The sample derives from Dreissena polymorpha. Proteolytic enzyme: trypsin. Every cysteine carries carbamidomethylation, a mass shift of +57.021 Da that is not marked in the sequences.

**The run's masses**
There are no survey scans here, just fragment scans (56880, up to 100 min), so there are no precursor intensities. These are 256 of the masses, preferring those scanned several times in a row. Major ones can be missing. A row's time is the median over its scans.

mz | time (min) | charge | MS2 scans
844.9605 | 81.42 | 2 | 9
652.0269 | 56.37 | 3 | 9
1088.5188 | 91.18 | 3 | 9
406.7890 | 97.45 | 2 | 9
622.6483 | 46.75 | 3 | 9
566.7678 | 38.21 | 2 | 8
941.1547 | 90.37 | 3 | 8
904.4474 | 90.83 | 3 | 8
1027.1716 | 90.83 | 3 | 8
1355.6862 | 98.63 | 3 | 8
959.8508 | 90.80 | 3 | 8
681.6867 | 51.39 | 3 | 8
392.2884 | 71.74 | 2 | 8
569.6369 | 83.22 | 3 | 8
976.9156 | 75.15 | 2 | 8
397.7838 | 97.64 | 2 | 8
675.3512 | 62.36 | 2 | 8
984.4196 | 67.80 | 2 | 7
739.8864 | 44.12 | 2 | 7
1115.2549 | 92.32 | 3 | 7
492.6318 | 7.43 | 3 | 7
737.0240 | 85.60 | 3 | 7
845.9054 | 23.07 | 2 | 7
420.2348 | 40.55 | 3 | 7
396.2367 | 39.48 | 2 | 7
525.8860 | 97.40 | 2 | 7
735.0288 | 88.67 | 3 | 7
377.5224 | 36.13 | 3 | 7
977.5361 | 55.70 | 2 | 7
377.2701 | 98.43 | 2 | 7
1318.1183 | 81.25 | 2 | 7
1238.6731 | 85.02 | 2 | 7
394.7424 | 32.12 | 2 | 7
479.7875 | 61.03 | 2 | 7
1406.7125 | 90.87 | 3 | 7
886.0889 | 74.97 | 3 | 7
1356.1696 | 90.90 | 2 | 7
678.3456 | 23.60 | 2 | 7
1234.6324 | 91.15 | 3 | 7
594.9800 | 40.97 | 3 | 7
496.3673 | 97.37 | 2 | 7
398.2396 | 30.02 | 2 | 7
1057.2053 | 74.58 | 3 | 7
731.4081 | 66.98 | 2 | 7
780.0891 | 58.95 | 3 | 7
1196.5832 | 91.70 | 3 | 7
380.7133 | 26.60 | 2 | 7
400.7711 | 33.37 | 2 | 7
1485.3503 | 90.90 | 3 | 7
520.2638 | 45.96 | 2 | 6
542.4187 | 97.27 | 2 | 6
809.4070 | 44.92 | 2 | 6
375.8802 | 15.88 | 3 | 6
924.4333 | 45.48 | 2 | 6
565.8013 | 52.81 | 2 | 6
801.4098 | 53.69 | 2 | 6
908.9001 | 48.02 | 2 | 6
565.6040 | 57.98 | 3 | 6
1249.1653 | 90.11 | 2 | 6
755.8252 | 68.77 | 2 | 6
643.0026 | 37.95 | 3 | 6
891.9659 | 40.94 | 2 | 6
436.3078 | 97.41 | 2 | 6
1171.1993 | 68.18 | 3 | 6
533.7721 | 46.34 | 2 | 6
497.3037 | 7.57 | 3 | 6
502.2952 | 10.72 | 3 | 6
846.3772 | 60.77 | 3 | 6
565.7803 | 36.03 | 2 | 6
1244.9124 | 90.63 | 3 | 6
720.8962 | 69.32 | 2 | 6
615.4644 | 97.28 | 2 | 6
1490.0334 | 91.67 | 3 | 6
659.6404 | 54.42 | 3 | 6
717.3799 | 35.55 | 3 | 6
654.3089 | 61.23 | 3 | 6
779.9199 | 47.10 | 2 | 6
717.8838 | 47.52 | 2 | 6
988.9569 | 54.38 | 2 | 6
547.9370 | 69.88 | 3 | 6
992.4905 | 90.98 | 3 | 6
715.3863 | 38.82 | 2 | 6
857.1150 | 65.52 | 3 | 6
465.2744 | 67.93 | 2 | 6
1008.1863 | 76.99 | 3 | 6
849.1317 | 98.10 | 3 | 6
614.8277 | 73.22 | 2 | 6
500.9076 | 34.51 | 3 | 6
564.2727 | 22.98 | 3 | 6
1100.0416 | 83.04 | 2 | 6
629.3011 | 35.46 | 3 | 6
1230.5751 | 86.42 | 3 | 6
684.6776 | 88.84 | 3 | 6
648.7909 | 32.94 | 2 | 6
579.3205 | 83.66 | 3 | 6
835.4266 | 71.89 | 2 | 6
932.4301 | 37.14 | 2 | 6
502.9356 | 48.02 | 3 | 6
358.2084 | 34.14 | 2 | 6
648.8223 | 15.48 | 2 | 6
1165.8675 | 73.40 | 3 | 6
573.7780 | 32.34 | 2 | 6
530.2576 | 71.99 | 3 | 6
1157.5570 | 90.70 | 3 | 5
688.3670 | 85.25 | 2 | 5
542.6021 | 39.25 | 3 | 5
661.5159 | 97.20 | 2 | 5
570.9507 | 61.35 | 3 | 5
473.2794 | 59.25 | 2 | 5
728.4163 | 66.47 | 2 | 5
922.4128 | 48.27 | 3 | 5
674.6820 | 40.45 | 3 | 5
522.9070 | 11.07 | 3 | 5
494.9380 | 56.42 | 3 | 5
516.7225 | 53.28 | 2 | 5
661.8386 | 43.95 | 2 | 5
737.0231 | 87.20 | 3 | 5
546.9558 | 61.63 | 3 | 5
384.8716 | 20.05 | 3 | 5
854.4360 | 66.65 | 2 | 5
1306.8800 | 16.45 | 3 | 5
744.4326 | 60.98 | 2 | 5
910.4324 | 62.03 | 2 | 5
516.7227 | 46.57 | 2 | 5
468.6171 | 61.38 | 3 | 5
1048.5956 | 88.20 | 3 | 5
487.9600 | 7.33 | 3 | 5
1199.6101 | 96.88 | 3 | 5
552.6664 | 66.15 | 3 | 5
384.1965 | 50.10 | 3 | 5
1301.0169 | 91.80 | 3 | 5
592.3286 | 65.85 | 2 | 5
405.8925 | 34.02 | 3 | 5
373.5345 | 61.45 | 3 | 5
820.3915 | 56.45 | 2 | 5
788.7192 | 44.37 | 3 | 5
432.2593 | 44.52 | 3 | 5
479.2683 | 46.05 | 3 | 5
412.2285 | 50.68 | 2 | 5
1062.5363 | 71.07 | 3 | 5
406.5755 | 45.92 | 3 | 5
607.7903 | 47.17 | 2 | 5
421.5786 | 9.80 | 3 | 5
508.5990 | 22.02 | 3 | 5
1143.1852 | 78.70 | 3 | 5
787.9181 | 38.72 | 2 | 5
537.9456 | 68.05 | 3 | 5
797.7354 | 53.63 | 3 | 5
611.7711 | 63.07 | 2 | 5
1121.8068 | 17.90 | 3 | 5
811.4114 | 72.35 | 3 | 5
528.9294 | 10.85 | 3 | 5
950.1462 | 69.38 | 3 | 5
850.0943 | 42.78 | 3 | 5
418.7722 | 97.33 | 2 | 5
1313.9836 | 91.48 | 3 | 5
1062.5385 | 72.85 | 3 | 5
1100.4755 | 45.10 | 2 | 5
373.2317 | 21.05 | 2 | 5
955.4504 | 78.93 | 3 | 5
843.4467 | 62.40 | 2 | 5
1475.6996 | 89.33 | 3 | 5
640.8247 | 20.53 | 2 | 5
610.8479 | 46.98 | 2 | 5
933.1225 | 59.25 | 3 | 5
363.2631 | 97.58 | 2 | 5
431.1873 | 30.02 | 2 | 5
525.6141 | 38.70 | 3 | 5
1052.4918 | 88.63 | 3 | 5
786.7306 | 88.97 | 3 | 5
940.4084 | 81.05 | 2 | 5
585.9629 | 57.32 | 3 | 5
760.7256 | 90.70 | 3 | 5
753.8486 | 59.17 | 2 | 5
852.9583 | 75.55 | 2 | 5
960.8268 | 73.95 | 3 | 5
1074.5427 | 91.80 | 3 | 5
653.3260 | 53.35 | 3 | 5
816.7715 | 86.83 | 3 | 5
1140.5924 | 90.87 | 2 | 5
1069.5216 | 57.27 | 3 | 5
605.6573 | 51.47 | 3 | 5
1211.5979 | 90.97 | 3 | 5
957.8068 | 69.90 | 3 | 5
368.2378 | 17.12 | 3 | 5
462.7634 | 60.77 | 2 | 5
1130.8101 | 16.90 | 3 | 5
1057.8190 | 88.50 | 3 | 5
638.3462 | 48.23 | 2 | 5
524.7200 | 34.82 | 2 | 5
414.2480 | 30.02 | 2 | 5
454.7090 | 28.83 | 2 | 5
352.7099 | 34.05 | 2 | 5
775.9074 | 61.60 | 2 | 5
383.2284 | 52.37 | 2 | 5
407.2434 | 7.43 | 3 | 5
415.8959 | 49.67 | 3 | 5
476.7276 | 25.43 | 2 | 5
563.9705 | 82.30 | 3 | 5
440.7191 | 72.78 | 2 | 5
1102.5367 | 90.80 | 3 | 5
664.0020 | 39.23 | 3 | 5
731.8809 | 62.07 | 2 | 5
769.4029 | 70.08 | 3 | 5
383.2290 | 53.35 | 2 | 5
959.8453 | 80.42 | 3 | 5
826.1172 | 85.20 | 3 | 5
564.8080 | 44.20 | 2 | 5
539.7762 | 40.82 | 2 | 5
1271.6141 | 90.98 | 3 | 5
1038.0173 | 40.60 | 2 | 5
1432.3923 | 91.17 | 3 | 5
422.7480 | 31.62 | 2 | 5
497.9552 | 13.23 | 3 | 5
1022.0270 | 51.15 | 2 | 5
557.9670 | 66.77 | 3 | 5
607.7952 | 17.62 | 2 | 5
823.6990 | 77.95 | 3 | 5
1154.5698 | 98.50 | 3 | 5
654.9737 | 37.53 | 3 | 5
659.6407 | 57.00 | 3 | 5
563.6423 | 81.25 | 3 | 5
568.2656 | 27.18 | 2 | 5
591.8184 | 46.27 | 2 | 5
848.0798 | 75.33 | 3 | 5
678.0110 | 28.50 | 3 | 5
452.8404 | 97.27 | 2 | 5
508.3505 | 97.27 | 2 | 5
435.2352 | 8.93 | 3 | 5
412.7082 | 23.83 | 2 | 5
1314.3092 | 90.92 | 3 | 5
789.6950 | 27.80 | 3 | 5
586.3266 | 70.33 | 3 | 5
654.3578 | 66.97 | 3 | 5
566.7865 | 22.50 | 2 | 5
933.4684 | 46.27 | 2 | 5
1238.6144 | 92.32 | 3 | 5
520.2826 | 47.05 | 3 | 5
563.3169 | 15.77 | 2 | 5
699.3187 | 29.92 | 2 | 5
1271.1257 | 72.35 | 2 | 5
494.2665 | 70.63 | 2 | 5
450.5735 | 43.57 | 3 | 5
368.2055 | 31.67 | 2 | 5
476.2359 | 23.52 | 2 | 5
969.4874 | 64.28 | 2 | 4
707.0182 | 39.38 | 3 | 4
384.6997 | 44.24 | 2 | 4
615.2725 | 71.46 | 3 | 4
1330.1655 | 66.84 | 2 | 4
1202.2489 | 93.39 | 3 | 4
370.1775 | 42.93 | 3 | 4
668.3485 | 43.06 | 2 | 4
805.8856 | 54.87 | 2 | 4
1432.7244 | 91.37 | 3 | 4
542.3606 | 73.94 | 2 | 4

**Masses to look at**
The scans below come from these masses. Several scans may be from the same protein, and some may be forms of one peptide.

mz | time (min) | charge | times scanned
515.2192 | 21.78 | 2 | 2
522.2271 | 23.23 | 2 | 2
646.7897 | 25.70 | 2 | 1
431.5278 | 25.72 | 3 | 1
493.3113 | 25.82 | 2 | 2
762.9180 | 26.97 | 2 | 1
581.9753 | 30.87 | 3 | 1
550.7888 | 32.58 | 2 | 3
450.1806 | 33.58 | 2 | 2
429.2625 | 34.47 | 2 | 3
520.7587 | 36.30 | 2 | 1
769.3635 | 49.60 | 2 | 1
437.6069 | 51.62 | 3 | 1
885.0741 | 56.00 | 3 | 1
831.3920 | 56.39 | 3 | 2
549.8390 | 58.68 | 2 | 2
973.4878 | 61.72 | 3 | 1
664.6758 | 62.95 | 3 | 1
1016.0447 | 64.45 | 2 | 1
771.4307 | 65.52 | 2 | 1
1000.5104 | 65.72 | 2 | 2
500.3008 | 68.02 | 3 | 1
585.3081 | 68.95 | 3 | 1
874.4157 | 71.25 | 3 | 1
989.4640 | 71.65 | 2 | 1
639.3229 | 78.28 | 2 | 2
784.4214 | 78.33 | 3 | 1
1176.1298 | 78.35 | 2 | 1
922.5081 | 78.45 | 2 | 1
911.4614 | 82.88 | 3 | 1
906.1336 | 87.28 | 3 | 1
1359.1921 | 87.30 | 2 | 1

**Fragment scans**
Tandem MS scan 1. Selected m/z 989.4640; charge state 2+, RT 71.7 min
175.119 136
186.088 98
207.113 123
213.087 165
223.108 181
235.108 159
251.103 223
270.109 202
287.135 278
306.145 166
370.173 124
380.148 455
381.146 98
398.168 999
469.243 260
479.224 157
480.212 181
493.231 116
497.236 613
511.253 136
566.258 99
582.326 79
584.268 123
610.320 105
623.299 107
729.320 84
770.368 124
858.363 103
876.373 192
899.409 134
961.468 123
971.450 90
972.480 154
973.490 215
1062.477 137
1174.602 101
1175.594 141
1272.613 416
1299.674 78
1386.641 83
Peak annotations: y6 623.299 | y7 770.368 | y8 899.409 | y9 1062.477 | y11 1272.613 | b2 235.108 | b3 306.145 | a2 207.113
Candidates, best first: {"SFAANTNPLYEFTNSSSK": "90%"}

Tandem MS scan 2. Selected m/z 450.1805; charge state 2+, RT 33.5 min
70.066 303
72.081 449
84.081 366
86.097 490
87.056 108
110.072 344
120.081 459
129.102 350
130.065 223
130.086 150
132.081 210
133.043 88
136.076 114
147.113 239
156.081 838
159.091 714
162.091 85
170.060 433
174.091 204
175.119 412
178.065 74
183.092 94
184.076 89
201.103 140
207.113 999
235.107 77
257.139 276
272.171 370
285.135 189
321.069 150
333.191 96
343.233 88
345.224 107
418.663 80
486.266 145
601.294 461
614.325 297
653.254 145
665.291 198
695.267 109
Peak annotations: no assignments
Candidates, best first: unassigned

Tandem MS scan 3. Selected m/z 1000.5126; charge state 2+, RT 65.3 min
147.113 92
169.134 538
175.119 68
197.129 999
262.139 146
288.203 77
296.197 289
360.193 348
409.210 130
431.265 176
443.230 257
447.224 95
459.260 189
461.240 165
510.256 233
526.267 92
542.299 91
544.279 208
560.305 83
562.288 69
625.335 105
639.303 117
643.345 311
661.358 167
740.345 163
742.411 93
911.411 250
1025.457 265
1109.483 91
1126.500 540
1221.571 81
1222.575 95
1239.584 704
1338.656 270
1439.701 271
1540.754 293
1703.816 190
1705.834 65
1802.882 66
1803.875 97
Peak annotations: no assignments
Candidates, best first: unassigned

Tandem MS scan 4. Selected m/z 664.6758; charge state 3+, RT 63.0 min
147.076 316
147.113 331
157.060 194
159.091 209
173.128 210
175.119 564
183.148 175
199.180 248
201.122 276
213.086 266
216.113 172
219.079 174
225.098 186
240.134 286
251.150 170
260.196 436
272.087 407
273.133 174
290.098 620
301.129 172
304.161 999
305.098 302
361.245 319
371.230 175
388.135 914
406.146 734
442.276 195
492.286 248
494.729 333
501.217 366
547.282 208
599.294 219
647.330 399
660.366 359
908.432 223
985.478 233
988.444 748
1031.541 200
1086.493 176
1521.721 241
Peak annotations: b9 988.444 | b9^2+ 494.729
Candidates, best first: {"AIHHLDADDIEALEKIST as its M+1 isotope": "30%", "other": "70%"}

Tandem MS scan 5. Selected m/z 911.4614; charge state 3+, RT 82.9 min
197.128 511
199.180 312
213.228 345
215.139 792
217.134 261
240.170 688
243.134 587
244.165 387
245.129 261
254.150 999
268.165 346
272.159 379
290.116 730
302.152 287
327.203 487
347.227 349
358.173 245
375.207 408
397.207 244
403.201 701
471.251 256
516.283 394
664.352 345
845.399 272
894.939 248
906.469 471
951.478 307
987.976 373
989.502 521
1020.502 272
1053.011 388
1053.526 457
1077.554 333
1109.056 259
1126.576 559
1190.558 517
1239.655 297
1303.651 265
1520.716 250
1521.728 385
Peak annotations: y3 347.227 | y6 664.352 | y7^2+ 397.207 | y8 906.469 | y9 1053.526 | y10 1190.558 | y11 1303.651 | y17^2+ 987.976 | y19^2+ 1109.056 | b2 215.139 | b3 272.159 | b4 403.201 | b5 516.283 | y10-CH4SO 1126.576 | y11-CH4SO 1239.655 | b2-H2O 197.128 | b3-H2O 254.150 | a3 244.165 | a4 375.207 | int. ML-CO 217.134 | int. LE 243.134 | int. ML 245.129 | int. TGM 290.116 | int. GML 302.152
Candidates, best first: {"ITGMLLEIDNSELLHM(+15.99)LESTESLK": "99%"}

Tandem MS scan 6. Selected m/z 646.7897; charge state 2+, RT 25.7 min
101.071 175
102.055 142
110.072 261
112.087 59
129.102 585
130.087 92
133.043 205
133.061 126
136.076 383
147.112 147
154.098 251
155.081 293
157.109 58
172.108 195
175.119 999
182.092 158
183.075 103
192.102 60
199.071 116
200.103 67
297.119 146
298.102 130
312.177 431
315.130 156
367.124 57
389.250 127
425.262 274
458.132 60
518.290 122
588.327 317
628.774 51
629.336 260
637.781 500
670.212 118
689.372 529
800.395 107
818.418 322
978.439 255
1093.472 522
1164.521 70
Peak annotations: y1 175.119 | y2 312.177 | y3 425.262 | y4 588.327 | y5 689.372 | y6 818.418 | y7 978.439 | y8 1093.472 | b2 200.103 | b3 315.130 | y1-H2O 157.109 | b2-H2O 182.092 | b2-NH3 183.075 | b3-H2O 297.119 | b3-NH3 298.102 | b4-NH3 458.132 | a1 101.071 | a2 172.108 | precursor-H2O^2+ 637.781 | immonium E 102.055 | immonium H 110.072 | immonium R-NH3 112.087 | immonium C(cam) 133.043 | immonium Y 136.076
Candidates, best first: {"QADCETYLHR": "99%"}

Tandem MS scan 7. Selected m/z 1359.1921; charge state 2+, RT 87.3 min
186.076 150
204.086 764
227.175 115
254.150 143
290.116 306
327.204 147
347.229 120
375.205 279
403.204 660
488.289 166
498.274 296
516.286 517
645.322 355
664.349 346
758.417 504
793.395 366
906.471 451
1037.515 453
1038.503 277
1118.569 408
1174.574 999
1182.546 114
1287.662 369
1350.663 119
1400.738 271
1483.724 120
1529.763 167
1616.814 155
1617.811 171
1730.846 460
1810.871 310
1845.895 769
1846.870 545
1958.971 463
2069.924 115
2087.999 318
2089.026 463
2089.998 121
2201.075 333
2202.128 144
Peak annotations: y3 347.229 | y6 664.349 | y7 793.395 | y8 906.471 | y9 1037.515 | y10 1174.574 | y11 1287.662 | y12 1400.738 | y13 1529.763 | y14 1616.814 | y15 1730.846 | y16 1845.895 | y17 1958.971 | y18 2087.999 | y19 2201.075 | b4 403.204 | b5 516.286 | b7 758.417 | b3-H2O 254.150 | b5-H2O 498.274 | a4 375.205 | a5 488.289 | int. LL 227.175 | int. TGM 290.116 | y14 M+1 1617.811
Candidates, best first: {"ITGMLLEIDNSELLHMLESTESLK as its M+1 isotope": "99%"}

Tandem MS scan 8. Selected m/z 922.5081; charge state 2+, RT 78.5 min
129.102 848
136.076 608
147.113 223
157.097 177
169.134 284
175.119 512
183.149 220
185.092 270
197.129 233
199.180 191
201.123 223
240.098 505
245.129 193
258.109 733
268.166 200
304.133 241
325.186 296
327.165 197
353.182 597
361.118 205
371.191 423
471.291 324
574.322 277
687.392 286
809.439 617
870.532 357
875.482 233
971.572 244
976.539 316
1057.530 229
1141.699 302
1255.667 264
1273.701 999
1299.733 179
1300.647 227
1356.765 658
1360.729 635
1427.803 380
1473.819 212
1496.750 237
Peak annotations: y1 147.113 | y6 574.322 | y9 875.482 | y10 976.539 | y13 1273.701 | y14 1360.729 | y15 1473.819 | b2 258.109 | b3 371.191 | y1-H2O 129.102 | y2-NH3 201.123 | b2-H2O 240.098 | b3-H2O 353.182 | int. SP-CO 157.097 | int. SP 185.092
Candidates, best first: {"EQLLSPSITSTIGDLAAK": "99%"}

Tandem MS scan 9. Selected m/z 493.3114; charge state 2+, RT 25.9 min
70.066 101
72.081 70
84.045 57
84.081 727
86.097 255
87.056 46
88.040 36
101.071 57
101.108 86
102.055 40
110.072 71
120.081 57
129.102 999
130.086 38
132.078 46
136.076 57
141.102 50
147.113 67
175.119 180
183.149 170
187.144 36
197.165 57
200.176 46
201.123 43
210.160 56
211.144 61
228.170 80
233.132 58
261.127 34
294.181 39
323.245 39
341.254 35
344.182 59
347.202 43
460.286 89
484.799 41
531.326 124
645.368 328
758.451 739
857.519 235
Peak annotations: y1 175.119 | y3 347.202 | y4 460.286 | y5 531.326 | y6 645.368 | y7 758.451 | y8 857.519 | b2 228.170 | b3 341.254 | b2-H2O 210.160 | b2-NH3 211.144 | b3-H2O 323.245 | a1 101.108 | a2 200.176 | precursor-NH3^2+ 484.799 | immonium V 72.081 | immonium K-NH3 84.081 | immonium L/I 86.097 | immonium N 87.056
Candidates, best first: {"KVINALTAR": "99%"}

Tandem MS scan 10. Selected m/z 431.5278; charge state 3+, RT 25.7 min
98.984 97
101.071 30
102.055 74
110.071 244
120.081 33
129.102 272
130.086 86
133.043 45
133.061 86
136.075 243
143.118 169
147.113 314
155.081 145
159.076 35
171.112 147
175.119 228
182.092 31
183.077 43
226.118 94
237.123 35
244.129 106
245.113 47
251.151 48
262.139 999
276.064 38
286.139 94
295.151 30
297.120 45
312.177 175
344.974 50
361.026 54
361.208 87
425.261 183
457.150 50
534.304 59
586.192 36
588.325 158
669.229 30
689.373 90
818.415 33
The same neutral mass as scan 6, at another charge and at about the same time. Recurring here: that scan's y1, y2, y3, y4, y5 and y6.
Peak annotations: y1 175.119 | y2 312.177 | y3 425.261 | y4 588.325 | y5 689.373 | y6 818.415 | y2-NH3 295.151 | b2-H2O 182.092 | b2-NH3 183.077 | b3-H2O 297.120 | b4-H2O 457.150 | b5-H2O 586.192 | a1 101.071 | immonium E 102.055 | immonium H 110.071 | immonium C(cam) 133.043 | immonium Y 136.075
Candidates, best first: {"QADCETYLHR": "99%"}

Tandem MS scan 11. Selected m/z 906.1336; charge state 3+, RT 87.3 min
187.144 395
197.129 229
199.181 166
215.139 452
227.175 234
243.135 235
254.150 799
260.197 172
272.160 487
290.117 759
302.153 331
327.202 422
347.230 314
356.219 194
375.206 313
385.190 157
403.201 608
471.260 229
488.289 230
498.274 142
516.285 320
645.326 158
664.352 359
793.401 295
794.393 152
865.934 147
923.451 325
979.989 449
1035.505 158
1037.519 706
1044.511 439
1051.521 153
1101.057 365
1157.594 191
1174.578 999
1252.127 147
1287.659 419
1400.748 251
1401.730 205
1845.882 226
Against scan 5, this peptide measures about 15.98 Da lighter. Shared peaks include that scan's b2, b3, b4, b5, y3 and y6. Shifted by that mass, divided by the ion's charge: that scan's y9 to 1037.519, y10 to 1174.578, y11 to 1287.659, y17^2+ to 979.989, y19^2+ to 1101.057.
Peak annotations: y2 260.197 | y3 347.230 | y6 664.352 | y7 793.401 | y9 1037.519 | y10 1174.578 | y11 1287.659 | y12 1400.748 | y15^2+ 865.934 | y16 1845.882 | y16^2+ 923.451 | y17^2+ 979.989 | y18^2+ 1044.511 | y19^2+ 1101.057 | y20^2+ 1157.594 | b2 215.139 | b3 272.160 | b4 403.201 | b5 516.285 | y18-H2O^2+ 1035.505 | b2-H2O 197.129 | b3-H2O 254.150 | b4-H2O 385.190 | b5-H2O 498.274 | a2 187.144 | a4 375.206 | a5 488.289 | int. LL-CO 199.181 | int. LL 227.175 | int. LE 243.135 | int. TGM 290.117 | int. GML 302.153 | int. LLE 356.219
Candidates, best first: {"ITGMLLEIDNSELLHMLESTESLK": "99%"}

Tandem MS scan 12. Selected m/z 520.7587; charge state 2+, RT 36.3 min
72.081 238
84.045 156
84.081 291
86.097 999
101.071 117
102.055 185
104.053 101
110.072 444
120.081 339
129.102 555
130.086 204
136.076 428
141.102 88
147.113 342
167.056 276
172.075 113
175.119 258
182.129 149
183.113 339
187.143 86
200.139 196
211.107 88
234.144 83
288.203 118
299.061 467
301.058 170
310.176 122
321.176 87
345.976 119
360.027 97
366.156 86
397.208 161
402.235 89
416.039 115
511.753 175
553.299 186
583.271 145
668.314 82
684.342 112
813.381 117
Peak annotations: y1 147.113 | y2 310.176 | y3 397.208 | y5 553.299 | y6 684.342 | y7 813.381 | y1-H2O 129.102 | y1-NH3 130.086 | b2-NH3 211.107 | a1 101.071 | a2 200.139 | precursor-H2O^2+ 511.753 | immonium V 72.081 | immonium E-H2O 84.045 | immonium K-NH3 84.081 | immonium E 102.055 | immonium M 104.053 | immonium Y 136.076
Candidates, best first: {"QVEMGVSYK": "99%"}

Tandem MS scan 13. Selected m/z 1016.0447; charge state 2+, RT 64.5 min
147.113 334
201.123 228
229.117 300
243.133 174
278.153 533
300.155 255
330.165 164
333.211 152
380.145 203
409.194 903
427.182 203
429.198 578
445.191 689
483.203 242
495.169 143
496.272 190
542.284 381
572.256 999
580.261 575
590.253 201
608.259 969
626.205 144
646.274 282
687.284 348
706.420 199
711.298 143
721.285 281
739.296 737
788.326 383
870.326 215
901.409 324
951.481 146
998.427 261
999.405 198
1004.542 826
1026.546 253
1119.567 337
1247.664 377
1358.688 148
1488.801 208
Peak annotations: y1 147.113 | y3 333.211 | y4 496.272 | y6 706.420 | y9 1004.542 | y10 1119.567 | y11 1247.664 | y13 1488.801 | b3 300.155 | b4 429.198 | b5 542.284 | b9 1026.546 | y12-NH3 1358.688
Candidates, best first: {"ADLEILQKDPNSPLYSVK as its M+1 isotope": "99%"}

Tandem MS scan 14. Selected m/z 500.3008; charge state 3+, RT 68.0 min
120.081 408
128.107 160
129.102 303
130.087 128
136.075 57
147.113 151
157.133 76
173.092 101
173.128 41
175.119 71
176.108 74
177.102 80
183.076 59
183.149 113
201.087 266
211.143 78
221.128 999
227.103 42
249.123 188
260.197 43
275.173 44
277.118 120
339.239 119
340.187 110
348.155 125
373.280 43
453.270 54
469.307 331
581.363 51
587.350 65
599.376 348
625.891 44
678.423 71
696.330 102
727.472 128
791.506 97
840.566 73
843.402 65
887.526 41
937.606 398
Peak annotations: y1 147.113 | y2 260.197 | y3 373.280 | y5 599.376 | y6 727.472 | y8 937.606 | y8^2+ 469.307 | y11^2+ 625.891 | b2 249.123 | y1-H2O 129.102 | y1-NH3 130.087 | y5-H2O 581.363 | a2 221.128 | int. EA-CO 173.092 | int. EA-H2O 183.076 | int. LP-CO 183.149 | int. EA 201.087 | int. LP 211.143 | int. PE 227.103 | int. FE 277.118 | int. PLK 339.239 | int. PEL 340.187 | int. FEA 348.155 | int. PELL 453.270 | int. PLKPEL 678.423 | immonium F 120.081
Candidates, best first: {"TFEALPLKPELLK": "99%"}

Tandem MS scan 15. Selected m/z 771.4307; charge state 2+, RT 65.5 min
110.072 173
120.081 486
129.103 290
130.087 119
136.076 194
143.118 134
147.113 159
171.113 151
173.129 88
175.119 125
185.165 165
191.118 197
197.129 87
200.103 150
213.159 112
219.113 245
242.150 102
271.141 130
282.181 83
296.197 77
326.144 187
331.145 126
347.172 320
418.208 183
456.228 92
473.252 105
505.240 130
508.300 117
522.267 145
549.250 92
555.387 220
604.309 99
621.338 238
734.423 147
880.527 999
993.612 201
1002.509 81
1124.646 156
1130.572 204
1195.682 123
Peak annotations: y1 147.113 | y5 555.387 | y8 880.527 | y9 993.612 | y10 1124.646 | y11 1195.682 | b2 219.113 | b3 347.172 | b4 418.208 | b5 549.250 | y1-H2O 129.103 | y1-NH3 130.087 | a2 191.118 | int. VI-CO 185.165 | int. PV 197.129 | int. AQ 200.103 | int. VI 213.159 | int. AQA 271.141 | int. PVV 296.197 | int. PNN 326.144 | int. QAM 331.145 | int. MIPN 456.228 | int. PNNPV 522.267 | int. PNNPVV 621.338 | immonium F 120.081
Candidates, best first: {"FAQAMIPNNPVVIK": "99%"}

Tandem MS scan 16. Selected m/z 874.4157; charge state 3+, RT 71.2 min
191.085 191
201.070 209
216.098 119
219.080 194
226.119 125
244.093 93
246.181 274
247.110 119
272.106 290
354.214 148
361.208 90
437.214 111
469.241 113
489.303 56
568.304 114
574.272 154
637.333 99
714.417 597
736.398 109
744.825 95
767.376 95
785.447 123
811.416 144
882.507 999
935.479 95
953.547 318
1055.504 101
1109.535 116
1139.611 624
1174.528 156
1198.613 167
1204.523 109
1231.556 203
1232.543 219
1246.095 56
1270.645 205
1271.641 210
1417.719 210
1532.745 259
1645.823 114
Peak annotations: y2 246.181 | y3 361.208 | y4 489.303 | y6 714.417 | y7 785.447 | y8 882.507 | y9 953.547 | y11 1139.611 | y12 1270.645 | y13 1417.719 | y14 1532.745 | y15 1645.823 | y20^2+ 1109.535 | b2 219.080 | b11 1204.523 | y17-NH3^2+ 935.479 | b2-H2O 201.070 | b3-H2O 272.106 | a2 191.085 | int. NT 216.098 | int. PQ 226.119 | int. DQ 244.093 | int. PQK 354.214 | int. PQKD 469.241 | int. PAPQKD 637.333 | y12 M+1 1271.641
Candidates, best first: {"MSANTDDQLLDFMGEAPAPQKDVK": "99%"}

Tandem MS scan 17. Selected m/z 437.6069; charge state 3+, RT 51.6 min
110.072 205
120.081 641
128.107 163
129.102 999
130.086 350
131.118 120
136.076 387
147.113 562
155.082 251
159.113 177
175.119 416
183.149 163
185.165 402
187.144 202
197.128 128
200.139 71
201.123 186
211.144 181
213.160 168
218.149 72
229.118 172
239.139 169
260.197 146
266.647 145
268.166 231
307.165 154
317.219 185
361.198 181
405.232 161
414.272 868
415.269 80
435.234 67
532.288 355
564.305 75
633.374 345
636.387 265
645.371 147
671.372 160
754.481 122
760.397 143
Peak annotations: y1 147.113 | y2 260.197 | y3 317.219 | y3^2+ 159.113 | y4 414.272 | y7 754.481 | b2 213.160 | b6 671.372 | y1-H2O 129.102 | y1-NH3 130.086 | a2 185.165 | int. IPG 268.166
Candidates, best first: {"VLTDKNIIPGIK": "99%"}

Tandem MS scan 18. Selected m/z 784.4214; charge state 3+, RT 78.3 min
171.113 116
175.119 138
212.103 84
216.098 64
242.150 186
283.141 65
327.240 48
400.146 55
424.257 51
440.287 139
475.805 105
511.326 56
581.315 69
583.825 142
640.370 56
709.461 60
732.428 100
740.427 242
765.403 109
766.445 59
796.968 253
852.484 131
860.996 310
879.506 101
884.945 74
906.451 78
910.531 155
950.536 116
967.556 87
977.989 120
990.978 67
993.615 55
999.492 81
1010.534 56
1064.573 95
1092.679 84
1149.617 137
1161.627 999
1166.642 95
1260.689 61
Peak annotations: y1 175.119 | y9 1166.642 | y9^2+ 583.825 | y10^2+ 640.370 | y12^2+ 740.427 | y13^2+ 796.968 | y14^2+ 860.996 | y15^2+ 910.531 | y16^2+ 967.556 | y9-NH3 1149.617 | y14-NH3^2+ 852.484 | b4-H2O 400.146
Candidates, best first: {"DSNTNVQITVIPWIVRPNER": "90%"}

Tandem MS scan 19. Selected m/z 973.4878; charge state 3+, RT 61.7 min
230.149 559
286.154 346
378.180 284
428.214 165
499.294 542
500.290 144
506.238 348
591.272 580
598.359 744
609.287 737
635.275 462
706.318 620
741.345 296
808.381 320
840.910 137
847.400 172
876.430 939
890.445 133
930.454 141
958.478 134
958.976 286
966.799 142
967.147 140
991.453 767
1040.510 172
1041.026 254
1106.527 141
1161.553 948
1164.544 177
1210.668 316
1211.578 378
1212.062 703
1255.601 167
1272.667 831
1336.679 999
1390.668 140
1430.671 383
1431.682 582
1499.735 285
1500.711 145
Peak annotations: y3 378.180 | y4 506.238 | y5 635.275 | y6 706.318 | y8 876.430 | y9 991.453 | y11 1161.553 | y13 1390.668 | b5 499.294 | b6 598.359 | b22-H2O^2+ 1040.510 | b22-NH3^2+ 1041.026 | precursor-H2O^3+ 966.799 | precursor-NH3^3+ 967.147
Candidates, best first: {"VDKGVVPLAGTDGESTTQGLDGLAEQCAK as its M+2 isotope": "90%"}

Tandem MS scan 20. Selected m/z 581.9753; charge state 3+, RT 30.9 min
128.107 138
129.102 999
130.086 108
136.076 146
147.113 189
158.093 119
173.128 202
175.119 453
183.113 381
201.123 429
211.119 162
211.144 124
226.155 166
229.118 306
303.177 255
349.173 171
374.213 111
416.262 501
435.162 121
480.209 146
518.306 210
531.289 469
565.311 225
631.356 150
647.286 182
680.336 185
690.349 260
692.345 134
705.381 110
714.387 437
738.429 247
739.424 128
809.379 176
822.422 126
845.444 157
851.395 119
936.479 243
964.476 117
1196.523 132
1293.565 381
Peak annotations: y1 147.113 | y3 349.173 | y4 480.209 | y6 690.349 | y13^2+ 714.387 | y15^2+ 822.422 | b2 201.123 | y1-H2O 129.102 | y1-NH3 130.086 | y13-H2O^2+ 705.381 | b2-H2O 183.113 | a2 173.128
Candidates, best first: {"VTDPDRVAAKPLMSDK as its M+1 isotope": "90%"}

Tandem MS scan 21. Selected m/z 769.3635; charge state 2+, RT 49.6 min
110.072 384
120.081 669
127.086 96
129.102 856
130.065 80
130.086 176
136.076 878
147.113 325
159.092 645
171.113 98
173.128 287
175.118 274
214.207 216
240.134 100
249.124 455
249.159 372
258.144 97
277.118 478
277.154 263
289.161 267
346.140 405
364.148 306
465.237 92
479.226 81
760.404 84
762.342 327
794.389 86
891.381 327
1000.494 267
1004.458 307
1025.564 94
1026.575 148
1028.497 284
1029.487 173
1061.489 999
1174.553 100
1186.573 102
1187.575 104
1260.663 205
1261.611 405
Peak annotations: y1 175.118 | y2 289.161 | y6 762.342 | y7 891.381 | y8 1004.458 | y9 1061.489 | y10 1174.553 | y11 1261.611 | b2 277.118 | b3 364.148 | b3-H2O 346.140 | a2 249.124 | int. IG 171.113 | int. SIG-H2O 240.134 | int. SIG 258.144 | immonium F 120.081
Candidates, best first: {"FESIGLENTEENR": "99%"}

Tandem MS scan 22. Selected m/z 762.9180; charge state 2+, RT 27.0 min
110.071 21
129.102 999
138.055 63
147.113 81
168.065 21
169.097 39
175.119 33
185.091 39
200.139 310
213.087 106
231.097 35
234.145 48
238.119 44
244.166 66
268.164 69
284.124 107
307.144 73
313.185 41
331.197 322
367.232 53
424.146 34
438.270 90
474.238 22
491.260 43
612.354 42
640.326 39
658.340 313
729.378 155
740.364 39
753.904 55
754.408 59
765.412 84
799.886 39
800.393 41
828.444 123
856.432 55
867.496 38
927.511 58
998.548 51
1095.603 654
Peak annotations: no assignments
Candidates, best first: not identified

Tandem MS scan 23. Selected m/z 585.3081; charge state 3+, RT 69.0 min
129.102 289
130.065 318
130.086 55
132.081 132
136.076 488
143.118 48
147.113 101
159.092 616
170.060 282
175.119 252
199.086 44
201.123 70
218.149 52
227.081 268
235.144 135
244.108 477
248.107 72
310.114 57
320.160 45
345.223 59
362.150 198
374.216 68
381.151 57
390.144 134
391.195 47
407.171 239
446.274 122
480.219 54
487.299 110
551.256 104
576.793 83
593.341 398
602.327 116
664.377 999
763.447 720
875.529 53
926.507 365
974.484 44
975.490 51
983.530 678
Peak annotations: y1 175.119 | y3 374.216 | y4 487.299 | y5 602.327 | y9 974.484 | b3 310.114 | b4 381.151 | b5 480.219 | b6 551.256 | y9 M+1 975.490
Candidates, best first: {"DGHAVALLSGDLDIAQR as its M+3 isotope": "90%"}

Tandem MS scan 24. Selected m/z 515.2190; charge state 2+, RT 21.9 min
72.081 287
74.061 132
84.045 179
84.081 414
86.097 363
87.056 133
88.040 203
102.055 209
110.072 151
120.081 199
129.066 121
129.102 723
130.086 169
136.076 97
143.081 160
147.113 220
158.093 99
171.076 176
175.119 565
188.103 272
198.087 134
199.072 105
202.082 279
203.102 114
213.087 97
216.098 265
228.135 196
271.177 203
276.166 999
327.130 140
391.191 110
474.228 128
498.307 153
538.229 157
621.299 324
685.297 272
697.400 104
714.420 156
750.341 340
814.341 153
Peak annotations: y1 175.119 | y2 276.166 | y3 391.191 | y4 538.229 | y5 685.297 | y6 814.341 | b2 216.098 | y1-NH3 158.093 | y4-CH4SO 474.228 | y5-CH4SO 621.299 | y6-CH4SO 750.341 | b2-H2O 198.087 | b2-NH3 199.072 | b3-H2O 327.130 | a1 87.056 | a2 188.103 | immonium T 74.061 | immonium E-H2O 84.045 | immonium D 88.040 | immonium E 102.055 | immonium F 120.081
Candidates, best first: {"NTEFM(+15.99)DTR": "99%"}

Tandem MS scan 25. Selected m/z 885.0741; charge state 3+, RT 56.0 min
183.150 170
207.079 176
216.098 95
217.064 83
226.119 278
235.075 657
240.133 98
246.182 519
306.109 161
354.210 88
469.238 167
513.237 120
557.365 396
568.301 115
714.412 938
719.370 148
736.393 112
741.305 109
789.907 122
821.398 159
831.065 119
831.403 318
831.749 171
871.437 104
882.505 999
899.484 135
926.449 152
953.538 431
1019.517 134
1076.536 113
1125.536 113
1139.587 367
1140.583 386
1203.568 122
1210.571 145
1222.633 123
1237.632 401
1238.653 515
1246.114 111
Against scan 16, the neutral mass is about 31.98 Da heavier. Recurring here: scan 16's y2, y6, y8, y9 and y11.
Peak annotations: y2 246.182 | y6 714.412 | y8 882.505 | y9 953.538 | y11 1139.587 | y15^2+ 831.403 | b2 235.075 | b3 306.109 | y12-CH4SO 1222.633 | b2-H2O 217.064 | a2 207.079 | int. NT 216.098 | int. PQ 226.119 | int. APA 240.133 | int. PQK 354.210 | int. PQKD 469.238 | y11 M+1 1140.583
Candidates, best first: {"M(+15.99)SANTDDQLLDFM(+15.99)GEAPAPQKDVK": "90%"}

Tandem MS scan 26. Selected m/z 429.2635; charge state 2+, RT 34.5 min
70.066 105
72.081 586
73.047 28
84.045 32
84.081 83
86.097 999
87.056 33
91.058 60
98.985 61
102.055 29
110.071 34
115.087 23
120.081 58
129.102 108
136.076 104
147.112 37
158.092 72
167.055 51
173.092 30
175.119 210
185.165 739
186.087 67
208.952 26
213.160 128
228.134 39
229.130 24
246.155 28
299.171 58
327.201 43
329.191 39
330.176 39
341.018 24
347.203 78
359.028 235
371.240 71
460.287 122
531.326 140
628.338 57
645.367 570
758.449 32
Relative to scan 9, this peptide measures about 128.10 Da lighter. Recurring here: that scan's y1, y3, y4, y5, y6 and y7. Moved by the same mass: scan 9's b3 to 213.160 (b2 here).
Peak annotations: y1 175.119 | y2 246.155 | y3 347.203 | y4 460.287 | y5 531.326 | y6 645.367 | y7 758.449 | b2 213.160 | b3 327.201 | y1-NH3 158.092 | y2-NH3 229.130 | y3-H2O 329.191 | y3-NH3 330.176 | y6-NH3 628.338 | a2 185.165 | int. TA 173.092 | int. NA 186.087 | int. IN 228.134 | int. INA 299.171 | immonium V 72.081 | immonium L/I 86.097 | immonium N 87.056
Candidates, best first: {"VINALTAR": "99%"}

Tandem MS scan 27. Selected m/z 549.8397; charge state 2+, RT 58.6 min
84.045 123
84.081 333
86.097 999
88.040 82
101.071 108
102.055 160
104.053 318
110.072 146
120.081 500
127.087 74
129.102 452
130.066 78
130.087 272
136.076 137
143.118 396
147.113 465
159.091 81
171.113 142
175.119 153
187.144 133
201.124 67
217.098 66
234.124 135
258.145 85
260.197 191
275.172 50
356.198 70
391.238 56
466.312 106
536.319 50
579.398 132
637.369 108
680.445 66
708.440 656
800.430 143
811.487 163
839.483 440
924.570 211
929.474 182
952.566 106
Peak annotations: no assignments
Candidates, best first: unassigned

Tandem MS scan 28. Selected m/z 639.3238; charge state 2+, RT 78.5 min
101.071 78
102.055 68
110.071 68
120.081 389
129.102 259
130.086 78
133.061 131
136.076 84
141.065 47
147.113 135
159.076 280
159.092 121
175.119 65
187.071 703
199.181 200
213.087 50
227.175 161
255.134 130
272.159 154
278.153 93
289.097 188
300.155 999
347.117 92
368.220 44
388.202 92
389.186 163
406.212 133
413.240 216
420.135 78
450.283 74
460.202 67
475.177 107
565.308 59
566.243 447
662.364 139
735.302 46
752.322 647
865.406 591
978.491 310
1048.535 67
Peak annotations: y1 147.113 | y6 865.406 | y7 978.491 | b2 187.071 | b3 300.155 | b4 413.240 | y1-H2O 129.102 | y1-NH3 130.086 | a1 102.055 | a2 159.076 | a3 272.159 | int. IL-CO 199.181 | int. IL 227.175
Candidates, best first: {"EGILK(+43.01)ACCRK": "25%", "IDALEVMMDIK": "5%", "other": "70%"}

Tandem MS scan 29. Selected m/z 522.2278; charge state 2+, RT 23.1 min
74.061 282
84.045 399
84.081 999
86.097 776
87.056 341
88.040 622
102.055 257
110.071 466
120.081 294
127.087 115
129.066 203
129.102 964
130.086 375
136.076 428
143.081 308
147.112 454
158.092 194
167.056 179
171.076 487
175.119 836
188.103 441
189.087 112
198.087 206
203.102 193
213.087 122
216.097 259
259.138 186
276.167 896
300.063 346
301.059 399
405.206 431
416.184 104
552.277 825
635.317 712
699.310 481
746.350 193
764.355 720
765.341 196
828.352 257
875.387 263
Peak annotations: y1 175.119 | y2 276.167 | y3 405.206 | y4 552.277 | y5 699.310 | y6 828.352 | b2 216.097 | y1-NH3 158.092 | y2-NH3 259.138 | y5-CH4SO 635.317 | y6-CH4SO 764.355 | b2-H2O 198.087 | a1 87.056 | a2 188.103 | immonium T 74.061 | immonium E-H2O 84.045 | immonium E 102.055 | immonium F 120.081
Candidates, best first: {"NTEM(+15.99)FETR": "99%"}

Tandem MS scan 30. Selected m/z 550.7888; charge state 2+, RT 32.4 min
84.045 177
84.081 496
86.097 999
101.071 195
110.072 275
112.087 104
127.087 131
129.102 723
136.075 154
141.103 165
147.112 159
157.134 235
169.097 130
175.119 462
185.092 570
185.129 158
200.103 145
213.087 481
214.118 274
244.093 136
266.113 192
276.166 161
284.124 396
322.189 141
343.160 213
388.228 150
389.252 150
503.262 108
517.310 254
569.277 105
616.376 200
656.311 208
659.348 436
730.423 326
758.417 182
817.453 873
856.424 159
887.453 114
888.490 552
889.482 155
Peak annotations: y1 175.119 | y3 388.228 | y4 503.262 | y6 659.348 | y7 758.417 | y8 887.453 | b2 214.118 | b3 343.160 | immonium E-H2O 84.045 | immonium R-NH3 112.087
Candidates, best first: {"VNEVGVDVNR": "99%"}

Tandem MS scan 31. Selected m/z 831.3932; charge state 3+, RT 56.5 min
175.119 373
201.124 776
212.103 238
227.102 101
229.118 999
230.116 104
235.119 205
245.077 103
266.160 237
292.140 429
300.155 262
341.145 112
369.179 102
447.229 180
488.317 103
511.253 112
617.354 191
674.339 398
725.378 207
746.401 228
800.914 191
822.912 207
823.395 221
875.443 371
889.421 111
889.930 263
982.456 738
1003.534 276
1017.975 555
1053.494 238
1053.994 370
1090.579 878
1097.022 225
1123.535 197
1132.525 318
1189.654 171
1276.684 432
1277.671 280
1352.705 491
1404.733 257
Peak annotations: y1 175.119 | y4 488.317 | y5 617.354 | y6 746.401 | y7 875.443 | y8 1003.534 | y9 1090.579 | y10 1189.654 | y11 1276.684 | y12 1404.733 | y15^2+ 889.421 | y17^2+ 982.456 | y18^2+ 1017.975 | y19^2+ 1053.494 | y20^2+ 1097.022 | y21^2+ 1132.525 | b2 229.118 | b3 300.155 | y14-H2O^2+ 822.912 | y14-NH3^2+ 823.395 | y21-H2O^2+ 1123.535 | b4-H2O 369.179 | b6-H2O 511.253 | a2 201.124 | int. ED 245.077 | y19^2+ M+1 1053.994
Candidates, best first: {"VEASAAGEDEEQSVSKEEESLLR": "99%"}

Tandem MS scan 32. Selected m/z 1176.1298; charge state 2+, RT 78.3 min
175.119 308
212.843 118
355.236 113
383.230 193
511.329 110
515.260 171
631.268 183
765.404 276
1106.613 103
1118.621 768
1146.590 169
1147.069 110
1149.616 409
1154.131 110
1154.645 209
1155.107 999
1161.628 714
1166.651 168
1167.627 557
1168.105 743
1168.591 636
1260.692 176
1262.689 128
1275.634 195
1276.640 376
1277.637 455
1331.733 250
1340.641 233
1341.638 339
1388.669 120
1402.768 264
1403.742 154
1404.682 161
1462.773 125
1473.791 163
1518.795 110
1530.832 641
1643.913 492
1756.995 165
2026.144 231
Peak annotations: y1 175.119 | y4 515.260 | y9 1166.651 | y19^2+ 1118.621 | b6 631.268 | y9-NH3 1149.616 | b11-NH3 1168.591 | precursor-NH3^2+ 1167.627
Candidates, best first: {"DSNTNVQITVIPWIVRPNER": "90%"}

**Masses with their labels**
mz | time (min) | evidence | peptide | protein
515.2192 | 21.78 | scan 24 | NTEFM(+15.99)DTR | Uncharacterized protein (A0A9D4N1L6)
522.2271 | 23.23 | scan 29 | NTEM(+15.99)FETR | Uncharacterized protein (A0A9D4N1L6)
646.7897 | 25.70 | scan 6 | QADCETYLHR | RNA helicase (A0A9D4H1T6)
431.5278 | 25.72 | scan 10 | QADCETYLHR | RNA helicase (A0A9D4H1T6)
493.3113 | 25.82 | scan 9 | KVINALTAR | Uncharacterized protein (A0A9D4MDX9)
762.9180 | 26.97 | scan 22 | not assigned | -
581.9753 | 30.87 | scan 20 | VTDPDRVAAKPLMSDK as its M+1 isotope | CUB domain-containing protein (A0A9D4GML3)
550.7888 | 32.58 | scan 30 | VNEVGVDVNR | Transcription elongation factor SPT6 (A0A9D4MXY2)
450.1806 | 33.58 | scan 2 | not assigned | -
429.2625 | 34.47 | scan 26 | VINALTAR | Uncharacterized protein (A0A9D4MDX9)
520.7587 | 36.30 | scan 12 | QVEMGVSYK | CUB domain-containing protein (A0A9D4GML3)
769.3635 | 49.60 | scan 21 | FESIGLENTEENR | Fructose-bisphosphate aldolase (A0A9D4N9G8)
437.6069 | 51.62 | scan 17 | VLTDKNIIPGIK | Fructose-bisphosphate aldolase (A0A9D4N9G8)
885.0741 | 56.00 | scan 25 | M(+15.99)SANTDDQLLDFM(+15.99)GEAPAPQKDVK | Uncharacterized protein (A0A9D4N1L6)
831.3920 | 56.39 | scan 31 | VEASAAGEDEEQSVSKEEESLLR | RNA helicase (A0A9D4H1T6)
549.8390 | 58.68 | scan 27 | not assigned | -
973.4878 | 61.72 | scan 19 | VDKGVVPLAGTDGESTTQGLDGLAEQCAK as its M+2 isotope | Fructose-bisphosphate aldolase (A0A9D4N9G8)
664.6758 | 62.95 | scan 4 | AIHHLDADDIEALEKIST as its M+1 isotope (only a guess) | RNA helicase (A0A9D4H1T6), if the peptide is right
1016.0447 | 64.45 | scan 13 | ADLEILQKDPNSPLYSVK as its M+1 isotope | RNA helicase (A0A9D4H1T6)
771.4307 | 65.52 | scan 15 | FAQAMIPNNPVVIK | RNA helicase (A0A9D4H1T6)
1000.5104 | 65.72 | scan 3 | not assigned | -
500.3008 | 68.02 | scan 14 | TFEALPLKPELLK | RNA helicase (A0A9D4H1T6)
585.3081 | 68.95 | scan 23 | DGHAVALLSGDLDIAQR as its M+3 isotope | RNA helicase (A0A9D4H1T6)
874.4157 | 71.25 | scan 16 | MSANTDDQLLDFMGEAPAPQKDVK | Uncharacterized protein (A0A9D4N1L6)
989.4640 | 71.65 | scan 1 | SFAANTNPLYEFTNSSSK | Uncharacterized protein (A0A9D4N1L6)
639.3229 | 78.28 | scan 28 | EGILK(+43.01)ACCRK (only a guess) | Transcription elongation factor SPT6 (A0A9D4MXY2), if the peptide is right
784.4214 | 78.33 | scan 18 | DSNTNVQITVIPWIVRPNER | Uncharacterized protein (A0A9D4MDX9)
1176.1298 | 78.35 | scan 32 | DSNTNVQITVIPWIVRPNER | Uncharacterized protein (A0A9D4MDX9)
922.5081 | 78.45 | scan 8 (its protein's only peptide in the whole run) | EQLLSPSITSTIGDLAAK | Conserved oligomeric Golgi complex subunit 3 (A0A9D4G8W6) (rests on one peptide)
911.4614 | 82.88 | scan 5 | ITGMLLEIDNSELLHM(+15.99)LESTESLK | PABC domain-containing protein (A0A9D4DR43)
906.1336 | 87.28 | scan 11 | ITGMLLEIDNSELLHMLESTESLK | PABC domain-containing protein (A0A9D4DR43)
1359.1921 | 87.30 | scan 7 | ITGMLLEIDNSELLHMLESTESLK as its M+1 isotope | PABC domain-containing protein (A0A9D4DR43)

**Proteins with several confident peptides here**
- Scans 1, 16, 24, 25 and 29: 4 peptides of Uncharacterized protein (DPMN_012013, A0A9D4N1L6). These scans cover residues 55-96 and 160-175 of its 496 residues.
- Scans 6, 10, 13, 14, 15, 23 and 31: 6 peptides of RNA helicase (DPMN_128977, A0A9D4H1T6). These scans cover residues 53-75, 87-117, 296-309, 369-385 and 431-440 of its 493 residues. Scan 4 may belong here too.
- Scans 9, 18, 26 and 32: 3 peptides of Uncharacterized protein (DPMN_037632, A0A9D4MDX9). These scans cover residues 71-90 and 93-101 of its 142 residues.
- Scans 12 and 20: 2 peptides of CUB domain-containing protein (DPMN_118150, A0A9D4GML3). These scans cover residues 232-256 of its 316 residues.
- Scans 17, 19 and 21: 3 peptides of Fructose-bisphosphate aldolase (DPMN_014595, A0A9D4N9G8). These scans cover residues 44-56 and 97-137 of its 365 residues.